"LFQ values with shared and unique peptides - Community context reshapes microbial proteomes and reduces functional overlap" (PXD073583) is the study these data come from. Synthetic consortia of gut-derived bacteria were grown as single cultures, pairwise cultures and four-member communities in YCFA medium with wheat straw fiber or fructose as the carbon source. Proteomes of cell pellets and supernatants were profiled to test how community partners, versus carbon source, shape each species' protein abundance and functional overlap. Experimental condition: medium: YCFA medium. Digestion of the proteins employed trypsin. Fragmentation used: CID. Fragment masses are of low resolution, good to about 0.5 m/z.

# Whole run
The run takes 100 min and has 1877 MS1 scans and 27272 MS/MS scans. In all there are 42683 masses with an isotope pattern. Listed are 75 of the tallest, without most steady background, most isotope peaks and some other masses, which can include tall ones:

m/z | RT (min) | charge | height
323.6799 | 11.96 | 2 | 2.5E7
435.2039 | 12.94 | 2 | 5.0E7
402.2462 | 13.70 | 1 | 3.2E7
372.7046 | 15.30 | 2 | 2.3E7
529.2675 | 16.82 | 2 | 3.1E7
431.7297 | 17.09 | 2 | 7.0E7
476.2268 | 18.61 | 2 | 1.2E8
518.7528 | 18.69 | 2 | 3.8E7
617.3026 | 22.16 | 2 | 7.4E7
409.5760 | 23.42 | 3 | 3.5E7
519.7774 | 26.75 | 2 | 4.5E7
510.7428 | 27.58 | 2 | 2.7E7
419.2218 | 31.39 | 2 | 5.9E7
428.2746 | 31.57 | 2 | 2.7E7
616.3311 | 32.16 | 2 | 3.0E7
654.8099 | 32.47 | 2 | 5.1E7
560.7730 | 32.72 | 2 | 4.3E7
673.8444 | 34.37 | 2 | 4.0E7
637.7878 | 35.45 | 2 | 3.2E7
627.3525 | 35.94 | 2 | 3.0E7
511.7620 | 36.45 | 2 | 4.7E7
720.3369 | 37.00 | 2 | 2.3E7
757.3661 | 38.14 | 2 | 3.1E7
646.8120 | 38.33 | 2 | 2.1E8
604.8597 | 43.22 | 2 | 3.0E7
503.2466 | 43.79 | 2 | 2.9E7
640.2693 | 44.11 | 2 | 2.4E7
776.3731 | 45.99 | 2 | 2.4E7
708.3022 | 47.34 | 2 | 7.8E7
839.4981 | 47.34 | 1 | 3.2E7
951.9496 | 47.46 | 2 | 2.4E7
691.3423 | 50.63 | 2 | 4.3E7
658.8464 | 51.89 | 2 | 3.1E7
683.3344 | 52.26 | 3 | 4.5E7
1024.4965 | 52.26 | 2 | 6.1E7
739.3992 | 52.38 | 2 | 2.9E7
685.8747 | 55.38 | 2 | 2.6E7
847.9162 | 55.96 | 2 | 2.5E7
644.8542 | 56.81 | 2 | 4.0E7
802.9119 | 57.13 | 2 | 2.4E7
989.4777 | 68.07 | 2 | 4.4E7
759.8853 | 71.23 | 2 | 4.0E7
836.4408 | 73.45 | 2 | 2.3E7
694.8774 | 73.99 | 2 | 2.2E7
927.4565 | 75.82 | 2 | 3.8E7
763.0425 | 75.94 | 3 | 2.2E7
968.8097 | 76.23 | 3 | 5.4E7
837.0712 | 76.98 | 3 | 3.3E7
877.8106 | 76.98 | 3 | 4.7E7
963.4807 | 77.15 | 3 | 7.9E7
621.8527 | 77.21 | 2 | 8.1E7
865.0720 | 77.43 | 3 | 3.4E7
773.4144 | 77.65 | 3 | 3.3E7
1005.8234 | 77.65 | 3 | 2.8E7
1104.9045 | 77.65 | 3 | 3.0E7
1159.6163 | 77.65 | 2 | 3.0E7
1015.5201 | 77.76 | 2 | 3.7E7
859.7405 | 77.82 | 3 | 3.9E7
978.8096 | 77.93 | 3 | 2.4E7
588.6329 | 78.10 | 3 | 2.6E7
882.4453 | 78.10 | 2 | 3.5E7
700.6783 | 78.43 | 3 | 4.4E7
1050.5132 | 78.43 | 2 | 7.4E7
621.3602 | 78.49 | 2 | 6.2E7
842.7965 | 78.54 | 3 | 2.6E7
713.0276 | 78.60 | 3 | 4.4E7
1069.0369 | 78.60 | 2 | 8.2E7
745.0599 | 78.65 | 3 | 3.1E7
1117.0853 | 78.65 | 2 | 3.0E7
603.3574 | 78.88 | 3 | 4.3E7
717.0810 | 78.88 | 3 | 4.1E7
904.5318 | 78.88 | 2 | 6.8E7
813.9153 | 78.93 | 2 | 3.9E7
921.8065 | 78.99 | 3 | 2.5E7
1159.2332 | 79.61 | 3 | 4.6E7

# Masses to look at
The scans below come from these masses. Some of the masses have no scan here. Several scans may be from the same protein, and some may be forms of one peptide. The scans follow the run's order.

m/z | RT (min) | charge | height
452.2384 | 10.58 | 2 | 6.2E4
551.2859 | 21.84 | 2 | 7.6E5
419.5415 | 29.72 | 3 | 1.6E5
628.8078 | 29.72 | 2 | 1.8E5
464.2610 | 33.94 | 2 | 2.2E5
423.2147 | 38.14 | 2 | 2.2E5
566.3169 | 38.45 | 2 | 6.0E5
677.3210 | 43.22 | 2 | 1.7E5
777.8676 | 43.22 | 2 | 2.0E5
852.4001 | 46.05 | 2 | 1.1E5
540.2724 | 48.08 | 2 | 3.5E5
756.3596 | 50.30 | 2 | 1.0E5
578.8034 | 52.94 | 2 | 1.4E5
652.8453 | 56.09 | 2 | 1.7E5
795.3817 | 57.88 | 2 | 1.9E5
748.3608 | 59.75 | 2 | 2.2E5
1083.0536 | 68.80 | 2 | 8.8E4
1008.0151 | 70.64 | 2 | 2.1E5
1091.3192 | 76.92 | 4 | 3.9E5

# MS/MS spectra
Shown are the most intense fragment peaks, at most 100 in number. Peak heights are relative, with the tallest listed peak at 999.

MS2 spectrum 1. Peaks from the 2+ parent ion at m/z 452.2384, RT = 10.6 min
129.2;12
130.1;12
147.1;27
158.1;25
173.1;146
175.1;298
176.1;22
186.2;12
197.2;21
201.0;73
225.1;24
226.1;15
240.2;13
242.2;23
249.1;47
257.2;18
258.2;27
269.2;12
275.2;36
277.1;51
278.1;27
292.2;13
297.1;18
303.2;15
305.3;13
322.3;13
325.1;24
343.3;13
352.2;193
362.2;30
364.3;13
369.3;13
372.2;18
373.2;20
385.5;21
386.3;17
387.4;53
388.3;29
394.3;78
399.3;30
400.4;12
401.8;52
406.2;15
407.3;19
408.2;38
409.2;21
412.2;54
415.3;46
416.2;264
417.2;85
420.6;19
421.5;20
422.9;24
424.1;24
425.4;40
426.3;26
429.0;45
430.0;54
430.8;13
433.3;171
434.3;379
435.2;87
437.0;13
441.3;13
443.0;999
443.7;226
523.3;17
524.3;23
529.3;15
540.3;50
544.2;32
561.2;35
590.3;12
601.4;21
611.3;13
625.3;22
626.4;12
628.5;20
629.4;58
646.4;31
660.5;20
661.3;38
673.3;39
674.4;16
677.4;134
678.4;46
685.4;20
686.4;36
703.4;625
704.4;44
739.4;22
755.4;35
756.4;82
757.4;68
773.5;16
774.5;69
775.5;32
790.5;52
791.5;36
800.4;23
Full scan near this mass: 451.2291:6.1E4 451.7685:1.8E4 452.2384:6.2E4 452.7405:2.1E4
Candidate sequences: unidentified

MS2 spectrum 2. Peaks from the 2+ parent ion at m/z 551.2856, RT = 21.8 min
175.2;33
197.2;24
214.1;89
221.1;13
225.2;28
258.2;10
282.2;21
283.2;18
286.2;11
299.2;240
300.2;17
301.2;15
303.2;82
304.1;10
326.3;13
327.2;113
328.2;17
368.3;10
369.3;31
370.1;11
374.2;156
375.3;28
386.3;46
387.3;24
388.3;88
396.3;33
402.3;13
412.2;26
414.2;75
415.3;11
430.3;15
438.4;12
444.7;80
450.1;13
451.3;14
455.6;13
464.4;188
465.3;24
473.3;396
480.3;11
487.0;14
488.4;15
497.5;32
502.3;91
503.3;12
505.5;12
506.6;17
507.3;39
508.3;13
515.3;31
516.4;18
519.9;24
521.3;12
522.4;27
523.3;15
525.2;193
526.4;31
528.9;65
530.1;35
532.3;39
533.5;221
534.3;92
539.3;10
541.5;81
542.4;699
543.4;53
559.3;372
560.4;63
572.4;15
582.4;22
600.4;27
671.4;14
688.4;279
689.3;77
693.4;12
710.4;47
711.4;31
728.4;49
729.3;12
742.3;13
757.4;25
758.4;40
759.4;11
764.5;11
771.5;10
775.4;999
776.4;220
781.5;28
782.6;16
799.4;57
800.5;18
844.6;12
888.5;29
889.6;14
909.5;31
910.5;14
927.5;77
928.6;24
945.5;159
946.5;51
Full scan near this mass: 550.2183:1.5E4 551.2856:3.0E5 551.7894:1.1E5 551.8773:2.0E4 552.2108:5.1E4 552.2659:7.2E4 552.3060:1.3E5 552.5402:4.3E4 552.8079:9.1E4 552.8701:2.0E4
Candidate sequences:
1. GVGLSEGQAQR	high
Source protein: ABC-type multidrug transport system, ATPase and permease component (SAMN02745229_01612, A0A1M5YNG8, Butyrivibrio fibrisolvens)
Assigned peaks:
m/z 175.2: y1+
m/z 303.2: y2+
m/z 374.2: y3+
m/z 502.3: y4+
m/z 559.3: y5+
m/z 688.4: y6+
m/z 775.4: y7+
m/z 388.3: y7++
m/z 888.5: y8+
m/z 444.7: y8++
m/z 945.5: y9+
m/z 473.3: y9++
m/z 214.1: b3+
m/z 327.2: b4+
m/z 414.2: b5+
m/z 600.4: b7+
m/z 728.4: b8+
m/z 799.4: b9+
m/z 757.4: y7-H2O+
m/z 758.4: y7-NH3+
m/z 464.4: y9-H2O++
m/z 396.3: b5-H2O+
m/z 525.2: b6-H2O+
m/z 582.4: b7-H2O+
m/z 710.4: b8-H2O+
m/z 909.5: b10-H2O+
m/z 299.2: a4+
m/z 386.3: a5+
m/z 515.3: a6+
m/z 542.4: parent-H2O++
m/z 375.3: y3+ 13C
m/z 415.3: b5+ 13C
m/z 503.3: y4+ 13C
m/z 526.4: b6-H2O+ 13C
m/z 560.4: y5+ 13C
m/z 689.3: y6+ 13C
m/z 729.3: b8+ 13C
m/z 759.4: y7-NH3+ 13C
m/z 776.4: y7+ 13C
m/z 800.5: b9+ 13C
m/z 889.6: y8+ 13C
m/z 946.5: y9+ 13C

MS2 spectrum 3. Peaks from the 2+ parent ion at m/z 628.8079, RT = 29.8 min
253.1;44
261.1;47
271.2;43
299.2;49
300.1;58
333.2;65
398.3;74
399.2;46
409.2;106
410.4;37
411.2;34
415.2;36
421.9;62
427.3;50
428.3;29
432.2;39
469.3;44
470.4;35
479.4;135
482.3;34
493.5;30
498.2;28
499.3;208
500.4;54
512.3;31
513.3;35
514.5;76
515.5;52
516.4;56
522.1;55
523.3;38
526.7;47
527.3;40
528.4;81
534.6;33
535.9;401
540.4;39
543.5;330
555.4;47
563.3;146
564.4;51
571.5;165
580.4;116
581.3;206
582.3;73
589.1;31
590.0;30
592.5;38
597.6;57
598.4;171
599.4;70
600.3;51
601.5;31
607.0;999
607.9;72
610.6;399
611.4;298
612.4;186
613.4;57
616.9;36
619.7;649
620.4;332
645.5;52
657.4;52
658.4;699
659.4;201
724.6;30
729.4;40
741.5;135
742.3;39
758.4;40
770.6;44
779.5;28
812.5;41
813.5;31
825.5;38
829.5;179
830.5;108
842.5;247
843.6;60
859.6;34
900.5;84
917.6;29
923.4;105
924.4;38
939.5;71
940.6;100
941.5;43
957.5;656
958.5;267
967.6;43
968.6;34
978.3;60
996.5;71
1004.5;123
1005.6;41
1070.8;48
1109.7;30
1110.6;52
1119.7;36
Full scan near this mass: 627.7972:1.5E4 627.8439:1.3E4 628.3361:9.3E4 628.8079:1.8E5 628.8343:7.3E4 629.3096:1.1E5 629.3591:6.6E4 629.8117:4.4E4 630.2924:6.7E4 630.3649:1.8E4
Candidate sequences:
1. DAIDTEITHNK	high
Source protein: GTPase Der (der, A0A1M5TDK7, Butyrivibrio fibrisolvens)
Assigned peaks:
m/z 261.1: y2+
m/z 398.3: y3+
m/z 499.3: y4+
m/z 612.4: y5+
m/z 741.5: y6+
m/z 842.5: y7+
m/z 957.5: y8+
m/z 479.4: y8++
m/z 535.9: y9++
m/z 571.5: y10++
m/z 415.2: b4+
m/z 516.4: b5+
m/z 758.4: b7+
m/z 996.5: b9+
m/z 1110.6: b10+
m/z 482.3: y4-NH3+
m/z 939.5: y8-H2O+
m/z 940.6: y8-NH3+
m/z 619.7: parent-H2O++
m/z 500.4: y4+ 13C
m/z 613.4: y5+ 13C
m/z 742.3: y6+ 13C
m/z 843.6: y7+ 13C
m/z 941.5: y8-NH3+ 13C
m/z 958.5: y8+ 13C

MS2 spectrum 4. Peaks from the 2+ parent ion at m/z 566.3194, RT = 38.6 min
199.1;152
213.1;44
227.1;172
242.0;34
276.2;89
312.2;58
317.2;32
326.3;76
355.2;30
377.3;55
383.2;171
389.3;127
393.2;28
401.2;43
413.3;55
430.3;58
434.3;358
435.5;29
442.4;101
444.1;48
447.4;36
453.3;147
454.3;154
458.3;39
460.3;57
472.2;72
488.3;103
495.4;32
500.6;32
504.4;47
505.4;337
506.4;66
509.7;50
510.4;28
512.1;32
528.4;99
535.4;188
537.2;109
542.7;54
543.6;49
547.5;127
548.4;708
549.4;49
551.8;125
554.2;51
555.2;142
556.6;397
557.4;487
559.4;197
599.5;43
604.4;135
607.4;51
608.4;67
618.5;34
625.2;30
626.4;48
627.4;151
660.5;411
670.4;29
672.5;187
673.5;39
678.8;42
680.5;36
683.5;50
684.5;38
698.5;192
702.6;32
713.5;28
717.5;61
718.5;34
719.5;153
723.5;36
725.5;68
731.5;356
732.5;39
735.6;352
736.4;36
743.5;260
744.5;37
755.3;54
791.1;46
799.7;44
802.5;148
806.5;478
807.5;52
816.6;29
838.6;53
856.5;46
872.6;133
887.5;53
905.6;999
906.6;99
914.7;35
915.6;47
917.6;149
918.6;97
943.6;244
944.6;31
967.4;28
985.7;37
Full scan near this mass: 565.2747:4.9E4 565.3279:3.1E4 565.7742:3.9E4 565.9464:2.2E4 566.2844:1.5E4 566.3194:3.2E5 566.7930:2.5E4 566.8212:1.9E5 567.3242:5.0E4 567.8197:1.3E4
Candidate sequences:
1. LIVSDVAGTTR	high
Source protein: GTPase Der (der, A0A1M5TDK7, Butyrivibrio fibrisolvens)
Assigned peaks:
m/z 276.2: y2+
m/z 377.3: y3+
m/z 434.3: y4+
m/z 505.4: y5+
m/z 604.4: y6+
m/z 719.5: y7+
m/z 806.5: y8+
m/z 905.6: y9+
m/z 453.3: y9++
m/z 227.1: b2+
m/z 326.3: b3+
m/z 413.3: b4+
m/z 528.4: b5+
m/z 627.4: b6+
m/z 698.5: b7+
m/z 856.5: b9+
m/z 488.3: y5-NH3+
m/z 887.5: y9-H2O+
m/z 510.4: b5-H2O+
m/z 680.5: b7-H2O+
m/z 838.6: b9-H2O+
m/z 199.1: a2+
m/z 557.4: parent-H2O++
m/z 506.4: y5+ 13C
m/z 807.5: y8+ 13C
m/z 906.6: y9+ 13C

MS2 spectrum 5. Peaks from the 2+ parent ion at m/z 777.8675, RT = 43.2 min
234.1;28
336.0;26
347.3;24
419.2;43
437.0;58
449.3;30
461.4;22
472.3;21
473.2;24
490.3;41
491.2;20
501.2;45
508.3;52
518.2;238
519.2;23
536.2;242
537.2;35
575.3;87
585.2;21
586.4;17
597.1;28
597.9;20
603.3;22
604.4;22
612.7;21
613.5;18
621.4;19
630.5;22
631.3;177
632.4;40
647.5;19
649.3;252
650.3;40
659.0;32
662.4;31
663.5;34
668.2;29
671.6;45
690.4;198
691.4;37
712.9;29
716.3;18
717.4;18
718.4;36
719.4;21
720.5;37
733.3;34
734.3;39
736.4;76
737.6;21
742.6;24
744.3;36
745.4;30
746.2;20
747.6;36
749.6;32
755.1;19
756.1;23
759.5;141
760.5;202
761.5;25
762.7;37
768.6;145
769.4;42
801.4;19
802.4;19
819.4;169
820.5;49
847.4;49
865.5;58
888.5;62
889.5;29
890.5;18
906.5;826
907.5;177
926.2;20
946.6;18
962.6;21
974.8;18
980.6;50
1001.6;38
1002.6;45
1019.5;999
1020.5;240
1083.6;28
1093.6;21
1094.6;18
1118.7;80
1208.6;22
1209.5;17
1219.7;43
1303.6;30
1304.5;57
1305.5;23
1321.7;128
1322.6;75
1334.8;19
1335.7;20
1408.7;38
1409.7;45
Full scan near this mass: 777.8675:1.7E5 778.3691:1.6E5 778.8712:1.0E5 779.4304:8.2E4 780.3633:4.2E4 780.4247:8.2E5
Candidate sequences:
1. GYDTVISEDGGNISK	high
Source protein: ATP-binding cassette, subfamily B (SAMN02745229_00339, A0A1M5QJ79, Butyrivibrio fibrisolvens)
Assigned peaks:
m/z 234.1: y2+
m/z 347.3: y3+
m/z 461.4: y4+
m/z 575.3: y6+
m/z 690.4: y7+
m/z 819.4: y8+
m/z 906.5: y9+
m/z 1019.5: y10+
m/z 1219.7: y12+
m/z 536.2: b5+
m/z 649.3: b6+
m/z 736.4: b7+
m/z 865.5: b8+
m/z 980.6: b9+
m/z 1208.6: b12+
m/z 1321.7: b13+
m/z 1408.7: b14+
m/z 801.4: y8-H2O+
m/z 888.5: y9-H2O+
m/z 1001.6: y10-H2O+
m/z 1002.6: y10-NH3+
m/z 419.2: b4-H2O+
m/z 518.2: b5-H2O+
m/z 631.3: b6-H2O+
m/z 718.4: b7-H2O+
m/z 847.4: b8-H2O+
m/z 1303.6: b13-H2O+
m/z 1304.5: b13-NH3+
m/z 508.3: a5+
m/z 768.6: parent-H2O++
m/z 537.2: b5+ 13C
m/z 632.4: b6-H2O+ 13C
m/z 650.3: b6+ 13C
m/z 691.4: y7+ 13C
m/z 719.4: b7-H2O+ 13C
m/z 820.5: y8+ 13C
m/z 889.5: y9-H2O+ 13C
m/z 907.5: y9+ 13C
m/z 1020.5: y10+ 13C
m/z 1209.5: b12+ 13C
m/z 1305.5: b13-NH3+ 13C
m/z 1322.6: b13+ 13C

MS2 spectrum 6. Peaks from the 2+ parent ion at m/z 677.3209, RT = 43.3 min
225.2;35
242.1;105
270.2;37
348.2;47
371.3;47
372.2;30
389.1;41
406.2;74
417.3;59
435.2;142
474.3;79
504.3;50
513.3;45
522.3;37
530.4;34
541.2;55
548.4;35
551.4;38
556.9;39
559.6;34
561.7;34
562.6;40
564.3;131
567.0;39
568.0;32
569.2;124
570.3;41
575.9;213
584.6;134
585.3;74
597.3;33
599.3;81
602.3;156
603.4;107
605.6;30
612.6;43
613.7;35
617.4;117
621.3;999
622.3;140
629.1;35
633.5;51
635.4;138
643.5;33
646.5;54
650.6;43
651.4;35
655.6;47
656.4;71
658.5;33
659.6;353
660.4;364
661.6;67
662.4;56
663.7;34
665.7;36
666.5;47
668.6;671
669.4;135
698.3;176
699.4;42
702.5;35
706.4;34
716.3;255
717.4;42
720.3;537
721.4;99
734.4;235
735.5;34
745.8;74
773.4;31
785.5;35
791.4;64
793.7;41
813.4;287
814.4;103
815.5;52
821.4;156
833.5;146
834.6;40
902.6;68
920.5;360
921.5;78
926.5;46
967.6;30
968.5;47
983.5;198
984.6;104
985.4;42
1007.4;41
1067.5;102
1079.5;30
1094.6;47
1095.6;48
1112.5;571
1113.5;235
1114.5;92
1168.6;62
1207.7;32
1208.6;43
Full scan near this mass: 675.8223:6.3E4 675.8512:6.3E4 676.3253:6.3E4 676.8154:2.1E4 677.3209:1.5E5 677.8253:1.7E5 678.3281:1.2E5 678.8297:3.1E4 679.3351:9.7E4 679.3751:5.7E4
Candidate sequences:
1. LQEGIDEYMQK	high
Source protein: PD-(D/E)XK nuclease superfamily protein (SAMN02745229_03980, A0A1M6FWF0, Butyrivibrio fibrisolvens)
Assigned peaks:
m/z 406.2: y3+
m/z 569.2: y4+
m/z 698.3: y5+
m/z 813.4: y6+
m/z 926.5: y7+
m/z 983.5: y8+
m/z 1112.5: y9+
m/z 621.3: y10++
m/z 242.1: b2+
m/z 371.3: b3+
m/z 541.2: b5+
m/z 656.4: b6+
m/z 785.5: b7+
m/z 1079.5: b9+
m/z 1207.7: b10+
m/z 551.4: y4-H2O+
m/z 1094.6: y9-H2O+
m/z 225.2: b2-NH3+
m/z 513.3: a5+
m/z 920.5: a8+
m/z 668.6: parent-H2O++
m/z 570.3: y4+ 13C
m/z 699.4: y5+ 13C
m/z 814.4: y6+ 13C
m/z 984.6: y8+ 13C
m/z 1113.5: y9+ 13C

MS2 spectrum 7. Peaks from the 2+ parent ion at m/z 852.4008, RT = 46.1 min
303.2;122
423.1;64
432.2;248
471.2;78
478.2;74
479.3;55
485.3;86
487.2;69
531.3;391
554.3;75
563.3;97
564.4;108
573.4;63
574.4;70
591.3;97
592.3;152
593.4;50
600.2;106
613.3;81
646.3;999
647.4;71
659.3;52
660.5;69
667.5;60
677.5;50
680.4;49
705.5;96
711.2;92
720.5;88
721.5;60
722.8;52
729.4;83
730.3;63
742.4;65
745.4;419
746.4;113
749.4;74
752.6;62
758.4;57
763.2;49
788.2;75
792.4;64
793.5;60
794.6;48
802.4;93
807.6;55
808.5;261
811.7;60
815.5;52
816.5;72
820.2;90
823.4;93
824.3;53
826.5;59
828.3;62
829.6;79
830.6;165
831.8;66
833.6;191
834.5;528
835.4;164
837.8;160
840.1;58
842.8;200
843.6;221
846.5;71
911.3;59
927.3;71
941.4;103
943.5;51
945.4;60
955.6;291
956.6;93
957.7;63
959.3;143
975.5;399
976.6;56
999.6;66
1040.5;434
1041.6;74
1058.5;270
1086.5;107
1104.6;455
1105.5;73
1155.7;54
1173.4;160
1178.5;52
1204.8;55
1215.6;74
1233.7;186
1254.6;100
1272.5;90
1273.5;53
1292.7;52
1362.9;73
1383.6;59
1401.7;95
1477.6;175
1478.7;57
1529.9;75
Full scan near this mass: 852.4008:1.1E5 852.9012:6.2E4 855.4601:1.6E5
Candidate sequences:
1. LIDEEEETVDVEGAR	high
Source protein: ATP-binding cassette, subfamily B (SAMN02745229_00339, A0A1M5QJ79, Butyrivibrio fibrisolvens)
Assigned peaks:
m/z 303.2: y3+
m/z 432.2: y4+
m/z 531.3: y5+
m/z 646.3: y6+
m/z 745.4: y7+
m/z 846.5: y8+
m/z 975.5: y9+
m/z 1104.6: y10+
m/z 1233.7: y11+
m/z 1477.6: y13+
m/z 471.2: b4+
m/z 600.2: b5+
m/z 729.4: b6+
m/z 959.3: b8+
m/z 1058.5: b9+
m/z 1173.4: b10+
m/z 1272.5: b11+
m/z 1401.7: b12+
m/z 828.3: y8-H2O+
m/z 1086.5: y10-H2O+
m/z 1215.6: y11-H2O+
m/z 711.2: b6-H2O+
m/z 941.4: b8-H2O+
m/z 1040.5: b9-H2O+
m/z 1254.6: b11-H2O+
m/z 1383.6: b12-H2O+
m/z 843.6: parent-H2O++
m/z 647.4: y6+ 13C
m/z 746.4: y7+ 13C
m/z 976.6: y9+ 13C
m/z 1041.6: b9-H2O+ 13C
m/z 1105.5: y10+ 13C
m/z 1273.5: b11+ 13C
m/z 1478.7: y13+ 13C

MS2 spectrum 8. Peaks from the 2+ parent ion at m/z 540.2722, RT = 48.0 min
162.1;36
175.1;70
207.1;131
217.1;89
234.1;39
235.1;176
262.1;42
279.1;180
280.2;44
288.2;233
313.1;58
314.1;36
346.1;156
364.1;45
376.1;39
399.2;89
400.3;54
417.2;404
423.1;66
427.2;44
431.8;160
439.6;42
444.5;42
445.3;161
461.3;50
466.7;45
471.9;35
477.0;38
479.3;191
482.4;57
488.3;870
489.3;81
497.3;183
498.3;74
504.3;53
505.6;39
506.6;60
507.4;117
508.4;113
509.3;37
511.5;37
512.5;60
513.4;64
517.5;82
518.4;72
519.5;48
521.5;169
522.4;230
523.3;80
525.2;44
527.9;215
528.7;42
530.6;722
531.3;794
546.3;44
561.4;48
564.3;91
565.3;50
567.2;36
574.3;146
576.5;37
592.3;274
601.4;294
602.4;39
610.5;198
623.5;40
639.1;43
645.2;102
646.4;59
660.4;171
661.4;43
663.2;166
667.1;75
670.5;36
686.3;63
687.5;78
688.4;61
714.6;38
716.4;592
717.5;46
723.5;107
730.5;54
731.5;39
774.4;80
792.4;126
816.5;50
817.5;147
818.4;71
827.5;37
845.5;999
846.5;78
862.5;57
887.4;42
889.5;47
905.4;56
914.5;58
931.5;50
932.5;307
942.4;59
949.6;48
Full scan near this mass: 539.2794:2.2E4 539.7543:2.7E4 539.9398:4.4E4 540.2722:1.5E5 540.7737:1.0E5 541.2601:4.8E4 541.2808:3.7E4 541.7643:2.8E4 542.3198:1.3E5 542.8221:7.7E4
Candidate sequences:
1. FSEDLAELR	high
Source protein: ABC-type multidrug transport system, ATPase and permease component (SAMN02745229_01612, A0A1M5YNG8, Butyrivibrio fibrisolvens)
Assigned peaks:
m/z 175.1: y1+
m/z 288.2: y2+
m/z 417.2: y3+
m/z 488.3: y4+
m/z 601.4: y5+
m/z 716.4: y6+
m/z 845.5: y7+
m/z 932.5: y8+
m/z 235.1: b2+
m/z 364.1: b3+
m/z 479.3: b4+
m/z 592.3: b5+
m/z 663.2: b6+
m/z 792.4: b7+
m/z 905.4: b8+
m/z 399.2: y3-H2O+
m/z 827.5: y7-H2O+
m/z 914.5: y8-H2O+
m/z 217.1: b2-H2O+
m/z 461.3: b4-H2O+
m/z 574.3: b5-H2O+
m/z 774.4: b7-H2O+
m/z 887.4: b8-H2O+
m/z 207.1: a2+
m/z 564.3: a5+
m/z 531.3: parent-H2O++
m/z 489.3: y4+ 13C
m/z 602.4: y5+ 13C
m/z 717.5: y6+ 13C
m/z 846.5: y7+ 13C

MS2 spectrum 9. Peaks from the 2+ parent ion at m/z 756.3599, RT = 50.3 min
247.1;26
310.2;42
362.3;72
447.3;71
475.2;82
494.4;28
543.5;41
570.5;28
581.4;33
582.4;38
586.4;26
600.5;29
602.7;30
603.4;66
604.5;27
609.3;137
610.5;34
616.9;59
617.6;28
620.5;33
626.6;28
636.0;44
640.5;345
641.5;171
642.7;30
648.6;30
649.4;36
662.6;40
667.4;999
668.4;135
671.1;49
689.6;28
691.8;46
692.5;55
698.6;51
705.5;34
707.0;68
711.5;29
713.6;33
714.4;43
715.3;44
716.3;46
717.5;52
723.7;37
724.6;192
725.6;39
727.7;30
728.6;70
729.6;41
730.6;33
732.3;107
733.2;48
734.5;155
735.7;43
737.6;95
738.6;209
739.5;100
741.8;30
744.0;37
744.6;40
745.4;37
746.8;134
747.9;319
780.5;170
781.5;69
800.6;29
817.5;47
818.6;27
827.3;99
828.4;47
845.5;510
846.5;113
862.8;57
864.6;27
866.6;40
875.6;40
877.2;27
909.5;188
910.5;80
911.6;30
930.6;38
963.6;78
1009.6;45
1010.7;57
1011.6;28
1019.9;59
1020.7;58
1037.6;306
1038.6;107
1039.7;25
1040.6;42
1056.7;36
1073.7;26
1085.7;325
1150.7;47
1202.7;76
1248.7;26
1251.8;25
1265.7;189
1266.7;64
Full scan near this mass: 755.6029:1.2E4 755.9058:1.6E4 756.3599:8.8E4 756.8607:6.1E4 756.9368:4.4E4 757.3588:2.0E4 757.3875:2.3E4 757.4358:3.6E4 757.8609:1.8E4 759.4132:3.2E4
Candidate sequences:
1. VM(+15.99)DIQEIPMEYK	high
Source protein: ABC-type multidrug transport system, ATPase and permease component (SAMN02745229_01612, A0A1M5YNG8, Butyrivibrio fibrisolvens)
Assigned peaks:
m/z 310.2: y2+
m/z 667.4: y5+
m/z 780.5: y6+
m/z 909.5: y7+
m/z 1037.6: y8+
m/z 1150.7: y9+
m/z 1265.7: y10+
m/z 247.1: b2+
m/z 362.3: b3+
m/z 475.2: b4+
m/z 603.4: b5+
m/z 732.3: b6+
m/z 845.5: b7+
m/z 1202.7: b10+
m/z 586.4: b5-NH3+
m/z 714.4: b6-H2O+
m/z 715.3: b6-NH3+
m/z 447.3: a4+
m/z 604.5: b5+ 13C
m/z 668.4: y5+ 13C
m/z 733.2: b6+ 13C
m/z 781.5: y6+ 13C
m/z 846.5: b7+ 13C
m/z 910.5: y7+ 13C
m/z 1038.6: y8+ 13C
m/z 1266.7: y10+ 13C

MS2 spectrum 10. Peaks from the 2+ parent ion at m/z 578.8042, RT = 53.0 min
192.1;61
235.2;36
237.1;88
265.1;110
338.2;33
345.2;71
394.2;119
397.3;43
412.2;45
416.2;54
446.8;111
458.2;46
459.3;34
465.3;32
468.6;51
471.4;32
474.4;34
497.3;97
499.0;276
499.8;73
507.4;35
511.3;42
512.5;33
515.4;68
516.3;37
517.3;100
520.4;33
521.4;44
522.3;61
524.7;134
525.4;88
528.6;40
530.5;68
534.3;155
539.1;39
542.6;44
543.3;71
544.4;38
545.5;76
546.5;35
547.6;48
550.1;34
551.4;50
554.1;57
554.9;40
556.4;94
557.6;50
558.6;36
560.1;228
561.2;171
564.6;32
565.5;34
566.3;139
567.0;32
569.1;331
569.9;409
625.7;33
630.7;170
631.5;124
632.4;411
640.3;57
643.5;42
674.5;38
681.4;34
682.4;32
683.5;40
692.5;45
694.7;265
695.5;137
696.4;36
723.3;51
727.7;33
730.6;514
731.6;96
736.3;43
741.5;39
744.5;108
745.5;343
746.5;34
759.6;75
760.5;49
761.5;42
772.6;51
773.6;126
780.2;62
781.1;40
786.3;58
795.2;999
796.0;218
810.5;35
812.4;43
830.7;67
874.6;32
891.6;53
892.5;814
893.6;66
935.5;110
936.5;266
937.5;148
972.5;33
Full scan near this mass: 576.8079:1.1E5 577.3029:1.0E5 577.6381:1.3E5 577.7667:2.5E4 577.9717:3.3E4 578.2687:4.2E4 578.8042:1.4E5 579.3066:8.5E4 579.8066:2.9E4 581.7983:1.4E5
Candidate sequences:
1. YTFIDTAGIR	high
Source protein: GTPase Der (der, A0A1M5TDK7, Butyrivibrio fibrisolvens)
Assigned peaks:
m/z 345.2: y3+
m/z 416.2: y4+
m/z 517.3: y5+
m/z 632.4: y6+
m/z 745.5: y7+
m/z 892.5: y8+
m/z 446.8: y8++
m/z 265.1: b2+
m/z 412.2: b3+
m/z 525.4: b4+
m/z 640.3: b5+
m/z 741.5: b6+
m/z 812.4: b7+
m/z 874.6: y8-H2O+
m/z 394.2: b3-H2O+
m/z 507.4: b4-H2O+
m/z 723.3: b6-H2O+
m/z 237.1: a2+
m/z 497.3: a4+ or y9++
m/z 569.9: parent-H2O++
m/z 746.5: y7+ 13C
m/z 893.6: y8+ 13C

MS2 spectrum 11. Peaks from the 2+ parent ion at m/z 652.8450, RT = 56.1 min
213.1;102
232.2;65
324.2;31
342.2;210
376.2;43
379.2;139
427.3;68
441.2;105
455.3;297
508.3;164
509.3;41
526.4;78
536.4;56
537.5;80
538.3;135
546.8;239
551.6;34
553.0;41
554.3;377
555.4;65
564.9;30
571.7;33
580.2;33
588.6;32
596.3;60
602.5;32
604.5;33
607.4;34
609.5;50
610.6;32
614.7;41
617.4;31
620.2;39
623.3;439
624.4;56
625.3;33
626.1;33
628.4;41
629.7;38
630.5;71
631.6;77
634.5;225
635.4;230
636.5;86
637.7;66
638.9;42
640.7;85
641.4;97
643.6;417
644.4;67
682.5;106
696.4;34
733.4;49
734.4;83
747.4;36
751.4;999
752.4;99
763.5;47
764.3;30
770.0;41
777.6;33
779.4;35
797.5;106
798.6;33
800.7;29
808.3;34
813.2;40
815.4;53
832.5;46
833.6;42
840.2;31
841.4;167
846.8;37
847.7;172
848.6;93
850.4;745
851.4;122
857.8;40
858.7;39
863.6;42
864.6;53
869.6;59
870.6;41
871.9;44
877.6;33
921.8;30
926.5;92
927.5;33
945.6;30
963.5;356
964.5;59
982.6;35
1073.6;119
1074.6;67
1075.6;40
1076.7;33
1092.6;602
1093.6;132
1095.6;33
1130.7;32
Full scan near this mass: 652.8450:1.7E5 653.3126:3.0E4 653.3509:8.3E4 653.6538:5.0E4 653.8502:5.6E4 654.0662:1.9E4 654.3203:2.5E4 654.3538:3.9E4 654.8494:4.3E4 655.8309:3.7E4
Candidate sequences:
1. IVELVQDEFGR	high
Source protein: PD-(D/E)XK nuclease superfamily protein (SAMN02745229_03980, A0A1M6FWF0, Butyrivibrio fibrisolvens)
Assigned peaks:
m/z 232.2: y2+
m/z 379.2: y3+
m/z 508.3: y4+
m/z 623.3: y5+
m/z 751.4: y6+
m/z 850.4: y7+
m/z 963.5: y8+
m/z 1092.6: y9+
m/z 546.8: y9++
m/z 213.1: b2+
m/z 342.2: b3+
m/z 455.3: b4+
m/z 554.3: b5+
m/z 682.5: b6+
m/z 797.5: b7+
m/z 926.5: b8+
m/z 1073.6: b9+
m/z 1130.7: b10+
m/z 733.4: y6-H2O+
m/z 734.4: y6-NH3+
m/z 945.6: y8-H2O+
m/z 324.2: b3-H2O+
m/z 536.4: b5-H2O+
m/z 779.4: b7-H2O+
m/z 427.3: a4+
m/z 526.4: a5+
m/z 643.6: parent-H2O++
m/z 509.3: y4+ 13C
m/z 555.4: b5+ 13C
m/z 624.4: y5+ 13C
m/z 752.4: y6+ 13C
m/z 798.6: b7+ 13C
m/z 851.4: y7+ 13C
m/z 927.5: b8+ 13C
m/z 964.5: y8+ 13C
m/z 1093.6: y9+ 13C

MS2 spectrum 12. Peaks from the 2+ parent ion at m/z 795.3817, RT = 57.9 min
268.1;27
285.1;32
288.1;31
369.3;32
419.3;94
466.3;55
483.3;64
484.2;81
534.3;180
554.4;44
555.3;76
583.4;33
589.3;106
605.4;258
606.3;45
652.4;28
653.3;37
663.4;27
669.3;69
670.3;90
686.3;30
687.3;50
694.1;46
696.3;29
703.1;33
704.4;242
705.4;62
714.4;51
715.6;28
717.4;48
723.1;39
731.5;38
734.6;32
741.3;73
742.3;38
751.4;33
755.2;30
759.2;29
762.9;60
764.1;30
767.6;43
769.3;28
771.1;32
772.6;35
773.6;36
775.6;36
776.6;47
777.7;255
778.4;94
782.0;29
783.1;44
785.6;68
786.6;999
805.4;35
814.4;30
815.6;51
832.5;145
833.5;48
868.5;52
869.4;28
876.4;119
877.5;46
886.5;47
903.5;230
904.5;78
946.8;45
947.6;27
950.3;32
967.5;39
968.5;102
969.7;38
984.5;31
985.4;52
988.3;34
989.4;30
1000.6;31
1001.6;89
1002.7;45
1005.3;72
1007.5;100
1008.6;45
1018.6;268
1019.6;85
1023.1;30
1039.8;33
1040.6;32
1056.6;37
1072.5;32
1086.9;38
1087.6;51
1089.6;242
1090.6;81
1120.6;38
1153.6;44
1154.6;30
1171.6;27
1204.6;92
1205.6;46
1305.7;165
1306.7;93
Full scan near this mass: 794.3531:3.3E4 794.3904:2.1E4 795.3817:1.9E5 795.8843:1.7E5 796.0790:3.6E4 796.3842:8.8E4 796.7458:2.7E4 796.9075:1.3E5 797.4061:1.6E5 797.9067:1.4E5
Candidate sequences:
1. QGVTDADAQVADMLR	high
Source protein: GTPase Der (der, A0A1M5TDK7, Butyrivibrio fibrisolvens)
Assigned peaks:
m/z 288.1: y2+
m/z 419.3: y3+
m/z 534.3: y4+
m/z 605.4: y5+
m/z 704.4: y6+
m/z 832.5: y7+
m/z 903.5: y8+
m/z 1018.6: y9+
m/z 1089.6: y10+
m/z 1204.6: y11+
m/z 1305.7: y12+
m/z 985.4: b10+
m/z 1056.6: b11+
m/z 1171.6: b12+
m/z 1000.6: y9-H2O+
m/z 1001.6: y9-NH3+
m/z 1072.5: y10-NH3+
m/z 369.3: b4-NH3+
m/z 483.3: b5-H2O+
m/z 484.2: b5-NH3+
m/z 554.4: b6-H2O+
m/z 555.3: b6-NH3+
m/z 669.3: b7-H2O+
m/z 670.3: b7-NH3+
m/z 741.3: b8-NH3+
m/z 868.5: b9-H2O+
m/z 967.5: b10-H2O+
m/z 968.5: b10-NH3+
m/z 1153.6: b12-H2O+
m/z 786.6: parent-H2O++
m/z 606.3: y5+ 13C
m/z 705.4: y6+ 13C
m/z 742.3: b8-NH3+ 13C
m/z 833.5: y7+ 13C
m/z 904.5: y8+ 13C
m/z 969.7: b10-NH3+ 13C
m/z 1002.7: y9-NH3+ 13C
m/z 1019.6: y9+ 13C
m/z 1090.6: y10+ 13C
m/z 1205.6: y11+ 13C
m/z 1306.7: y12+ 13C

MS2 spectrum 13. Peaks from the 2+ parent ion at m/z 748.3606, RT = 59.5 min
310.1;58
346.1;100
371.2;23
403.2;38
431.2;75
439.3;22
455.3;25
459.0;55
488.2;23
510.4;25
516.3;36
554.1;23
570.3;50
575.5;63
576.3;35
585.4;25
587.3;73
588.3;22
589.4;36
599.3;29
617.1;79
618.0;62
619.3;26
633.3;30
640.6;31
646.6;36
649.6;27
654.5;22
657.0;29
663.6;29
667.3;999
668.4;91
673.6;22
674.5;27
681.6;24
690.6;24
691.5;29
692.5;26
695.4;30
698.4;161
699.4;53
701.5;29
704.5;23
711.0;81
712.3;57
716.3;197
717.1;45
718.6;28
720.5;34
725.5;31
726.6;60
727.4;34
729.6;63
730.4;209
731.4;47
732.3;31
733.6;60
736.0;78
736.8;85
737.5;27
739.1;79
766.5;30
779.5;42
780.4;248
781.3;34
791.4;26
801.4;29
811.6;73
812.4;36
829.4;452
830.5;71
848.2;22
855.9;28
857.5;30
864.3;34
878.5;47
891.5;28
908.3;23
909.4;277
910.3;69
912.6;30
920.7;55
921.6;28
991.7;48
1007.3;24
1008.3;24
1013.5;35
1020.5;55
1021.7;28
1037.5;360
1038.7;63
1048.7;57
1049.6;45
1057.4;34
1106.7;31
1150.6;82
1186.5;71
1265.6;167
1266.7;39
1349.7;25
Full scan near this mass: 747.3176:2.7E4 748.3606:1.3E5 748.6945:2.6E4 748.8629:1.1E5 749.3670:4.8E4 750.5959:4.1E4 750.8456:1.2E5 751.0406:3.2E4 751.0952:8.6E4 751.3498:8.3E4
Relative to scan 9, the neutral mass is about 16.00 Da lighter. Shared peaks include that scan's y2+, y5+, y6+, y7+, y8+, y9+ and y10+. Moved by the same mass: that scan's b3+ to 346.1, b5+ to 587.3, b6+ to 716.3, b7+ to 829.4, b10+ to 1186.5.
Candidate sequences:
1. VMDIQEIPMEYK	high
Source protein: ABC-type multidrug transport system, ATPase and permease component (SAMN02745229_01612, A0A1M5YNG8, Butyrivibrio fibrisolvens)
Assigned peaks:
m/z 310.1: y2+
m/z 439.3: y3+
m/z 667.3: y5+
m/z 780.4: y6+
m/z 909.4: y7+
m/z 1037.5: y8+
m/z 1150.6: y9+
m/z 1265.6: y10+
m/z 346.1: b3+
m/z 587.3: b5+
m/z 716.3: b6+
m/z 829.4: b7+
m/z 1057.4: b9+
m/z 1186.5: b10+
m/z 1349.7: b11+
m/z 891.5: y7-H2O+
m/z 698.4: b6-H2O+
m/z 431.2: a4+
m/z 588.3: b5+ 13C
m/z 668.4: y5+ 13C
m/z 699.4: b6-H2O+ 13C
m/z 717.1: b6+ 13C
m/z 781.3: y6+ 13C
m/z 830.5: b7+ 13C
m/z 910.3: y7+ 13C
m/z 1038.7: y8+ 13C
m/z 1266.7: y10+ 13C

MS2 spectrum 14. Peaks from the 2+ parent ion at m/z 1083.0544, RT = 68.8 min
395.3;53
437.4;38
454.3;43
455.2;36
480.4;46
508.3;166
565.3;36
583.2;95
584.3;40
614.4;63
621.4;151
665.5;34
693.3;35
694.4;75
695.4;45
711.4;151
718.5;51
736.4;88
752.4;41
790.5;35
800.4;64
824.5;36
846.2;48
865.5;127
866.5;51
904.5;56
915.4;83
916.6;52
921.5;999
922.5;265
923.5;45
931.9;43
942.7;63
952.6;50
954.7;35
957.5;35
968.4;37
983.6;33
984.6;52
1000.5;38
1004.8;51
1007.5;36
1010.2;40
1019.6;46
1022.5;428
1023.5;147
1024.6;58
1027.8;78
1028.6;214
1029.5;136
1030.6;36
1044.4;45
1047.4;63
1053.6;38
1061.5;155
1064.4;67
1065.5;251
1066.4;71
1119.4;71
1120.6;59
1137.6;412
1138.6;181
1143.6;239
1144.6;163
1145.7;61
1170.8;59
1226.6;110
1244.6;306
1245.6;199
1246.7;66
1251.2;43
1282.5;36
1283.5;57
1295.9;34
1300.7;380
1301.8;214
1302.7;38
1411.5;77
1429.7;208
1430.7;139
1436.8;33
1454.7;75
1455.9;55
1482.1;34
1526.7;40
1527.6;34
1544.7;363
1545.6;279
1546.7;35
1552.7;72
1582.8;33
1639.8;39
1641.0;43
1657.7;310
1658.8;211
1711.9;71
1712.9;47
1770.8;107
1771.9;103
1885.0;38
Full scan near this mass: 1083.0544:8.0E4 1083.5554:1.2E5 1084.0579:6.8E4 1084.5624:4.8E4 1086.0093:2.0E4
Candidate sequences:
1. APIIIIDEYDTPIQEGYSK	high
Source protein: PD-(D/E)XK nuclease superfamily protein (SAMN02745229_03980, A0A1M6FWF0, Butyrivibrio fibrisolvens)
Assigned peaks:
m/z 454.3: y4+
m/z 583.2: y5+
m/z 711.4: y6+
m/z 824.5: y7+
m/z 921.5: y8+
m/z 1022.5: y9+
m/z 1137.6: y10+
m/z 1300.7: y11+
m/z 1429.7: y12+
m/z 1544.7: y13+
m/z 1657.7: y14+
m/z 1770.8: y15+
m/z 395.3: b4+
m/z 508.3: b5+
m/z 621.4: b6+
m/z 736.4: b7+
m/z 865.5: b8+
m/z 1028.6: b9+
m/z 1143.6: b10+
m/z 1244.6: b11+
m/z 1454.7: b13+
m/z 1582.8: b14+
m/z 1711.9: b15+
m/z 565.3: y5-H2O+
m/z 693.3: y6-H2O+
m/z 904.5: y8-NH3+
m/z 1283.5: y11-NH3+
m/z 1526.7: y13-H2O+
m/z 1639.8: y14-H2O+
m/z 718.5: b7-H2O+
m/z 1226.6: b11-H2O+
m/z 1436.8: b13-H2O+
m/z 480.4: a5+
m/z 1000.5: a9+
m/z 584.3: y5+ 13C
m/z 866.5: b8+ 13C
m/z 922.5: y8+ 13C
m/z 1023.5: y9+ 13C
m/z 1029.5: b9+ 13C
m/z 1138.6: y10+ 13C
m/z 1144.6: b10+ 13C
m/z 1245.6: b11+ 13C
m/z 1301.8: y11+ 13C
m/z 1430.7: y12+ 13C
m/z 1455.9: b13+ 13C
m/z 1545.6: y13+ 13C
m/z 1658.8: y14+ 13C
m/z 1712.9: b15+ 13C
m/z 1771.9: y15+ 13C

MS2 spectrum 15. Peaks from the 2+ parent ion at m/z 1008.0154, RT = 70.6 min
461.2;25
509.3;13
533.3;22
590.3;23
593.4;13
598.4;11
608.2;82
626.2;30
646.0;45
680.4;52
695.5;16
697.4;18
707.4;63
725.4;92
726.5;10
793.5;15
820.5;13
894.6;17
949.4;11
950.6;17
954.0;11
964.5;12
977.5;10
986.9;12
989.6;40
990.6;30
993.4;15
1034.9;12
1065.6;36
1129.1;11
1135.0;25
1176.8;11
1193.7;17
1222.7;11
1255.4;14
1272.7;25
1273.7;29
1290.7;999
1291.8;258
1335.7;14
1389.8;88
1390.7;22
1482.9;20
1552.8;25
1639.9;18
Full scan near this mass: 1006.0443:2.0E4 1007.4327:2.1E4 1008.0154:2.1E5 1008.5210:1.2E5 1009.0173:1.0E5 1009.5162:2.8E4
Candidate sequences:
1. EFVSYVPQGNTLFSGTIR	high
Source protein: ABC-type multidrug transport system, ATPase and permease component (SAMN02745229_01612, A0A1M5YNG8, Butyrivibrio fibrisolvens)
Assigned peaks:
m/z 680.4: y6+
m/z 793.5: y7+
m/z 1065.6: y10+
m/z 1290.7: y12+
m/z 646.0: y12++
m/z 1389.8: y13+
m/z 626.2: b5+
m/z 725.4: b6+
m/z 1335.7: b12+
m/z 1482.9: b13+
m/z 1272.7: y12-H2O+
m/z 1273.7: y12-NH3+
m/z 608.2: b5-H2O+
m/z 707.4: b6-H2O+
m/z 989.6: b9-H2O+
m/z 726.5: b6+ 13C
m/z 1291.8: y12+ 13C
m/z 1390.7: y13+ 13C

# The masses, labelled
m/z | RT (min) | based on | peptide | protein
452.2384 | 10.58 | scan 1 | unknown | -
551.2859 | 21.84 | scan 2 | GVGLSEGQAQR | ABC-type multidrug transport system, ATPase and permease component (A0A1M5YNG8)
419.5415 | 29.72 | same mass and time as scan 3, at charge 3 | DAIDTEITHNK | der
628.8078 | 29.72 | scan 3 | DAIDTEITHNK | der
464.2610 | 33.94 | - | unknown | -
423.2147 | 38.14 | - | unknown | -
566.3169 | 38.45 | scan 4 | LIVSDVAGTTR | der
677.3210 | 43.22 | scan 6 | LQEGIDEYMQK | PD-(D/E)XK nuclease superfamily protein (A0A1M6FWF0)
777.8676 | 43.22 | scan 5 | GYDTVISEDGGNISK | ATP-binding cassette, subfamily B (A0A1M5QJ79)
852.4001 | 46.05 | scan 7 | LIDEEEETVDVEGAR | ATP-binding cassette, subfamily B (A0A1M5QJ79)
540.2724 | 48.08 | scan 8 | FSEDLAELR | ABC-type multidrug transport system, ATPase and permease component (A0A1M5YNG8)
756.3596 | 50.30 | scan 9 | VM(+15.99)DIQEIPMEYK | ABC-type multidrug transport system, ATPase and permease component (A0A1M5YNG8)
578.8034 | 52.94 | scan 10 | YTFIDTAGIR | der
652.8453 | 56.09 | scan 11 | IVELVQDEFGR | PD-(D/E)XK nuclease superfamily protein (A0A1M6FWF0)
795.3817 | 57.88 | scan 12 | QGVTDADAQVADMLR | der
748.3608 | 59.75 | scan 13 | VMDIQEIPMEYK | ABC-type multidrug transport system, ATPase and permease component (A0A1M5YNG8)
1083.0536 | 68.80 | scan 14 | APIIIIDEYDTPIQEGYSK | PD-(D/E)XK nuclease superfamily protein (A0A1M6FWF0)
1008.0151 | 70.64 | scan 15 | EFVSYVPQGNTLFSGTIR | ABC-type multidrug transport system, ATPase and permease component (A0A1M5YNG8)
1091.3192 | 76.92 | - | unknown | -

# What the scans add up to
- Scans 2, 8, 9, 13 and 15: 4 peptides of ABC-type multidrug transport system, ATPase and permease component (SAMN02745229_01612, A0A1M5YNG8, Butyrivibrio fibrisolvens). These scans cover residues 232-240, 324-335, 421-438 and 481-491 of its 565 residues.
- Scans 3, 4, 10 and 12: 4 peptides of GTPase Der (der, A0A1M5TDK7, Butyrivibrio fibrisolvens). These scans cover residues 96-110, 206-227 and 230-239 of its 451 residues.
- Scans 5 and 7: 2 peptides of ATP-binding cassette, subfamily B (SAMN02745229_00339, A0A1M5QJ79, Butyrivibrio fibrisolvens). These scans cover residues 330-344 and 478-492 of its 590 residues.
- Scans 6, 11 and 14: 3 peptides of PD-(D/E)XK nuclease superfamily protein (SAMN02745229_03980, A0A1M6FWF0, Butyrivibrio fibrisolvens). These scans cover residues 175-185, 234-252 and 495-505 of its 622 residues.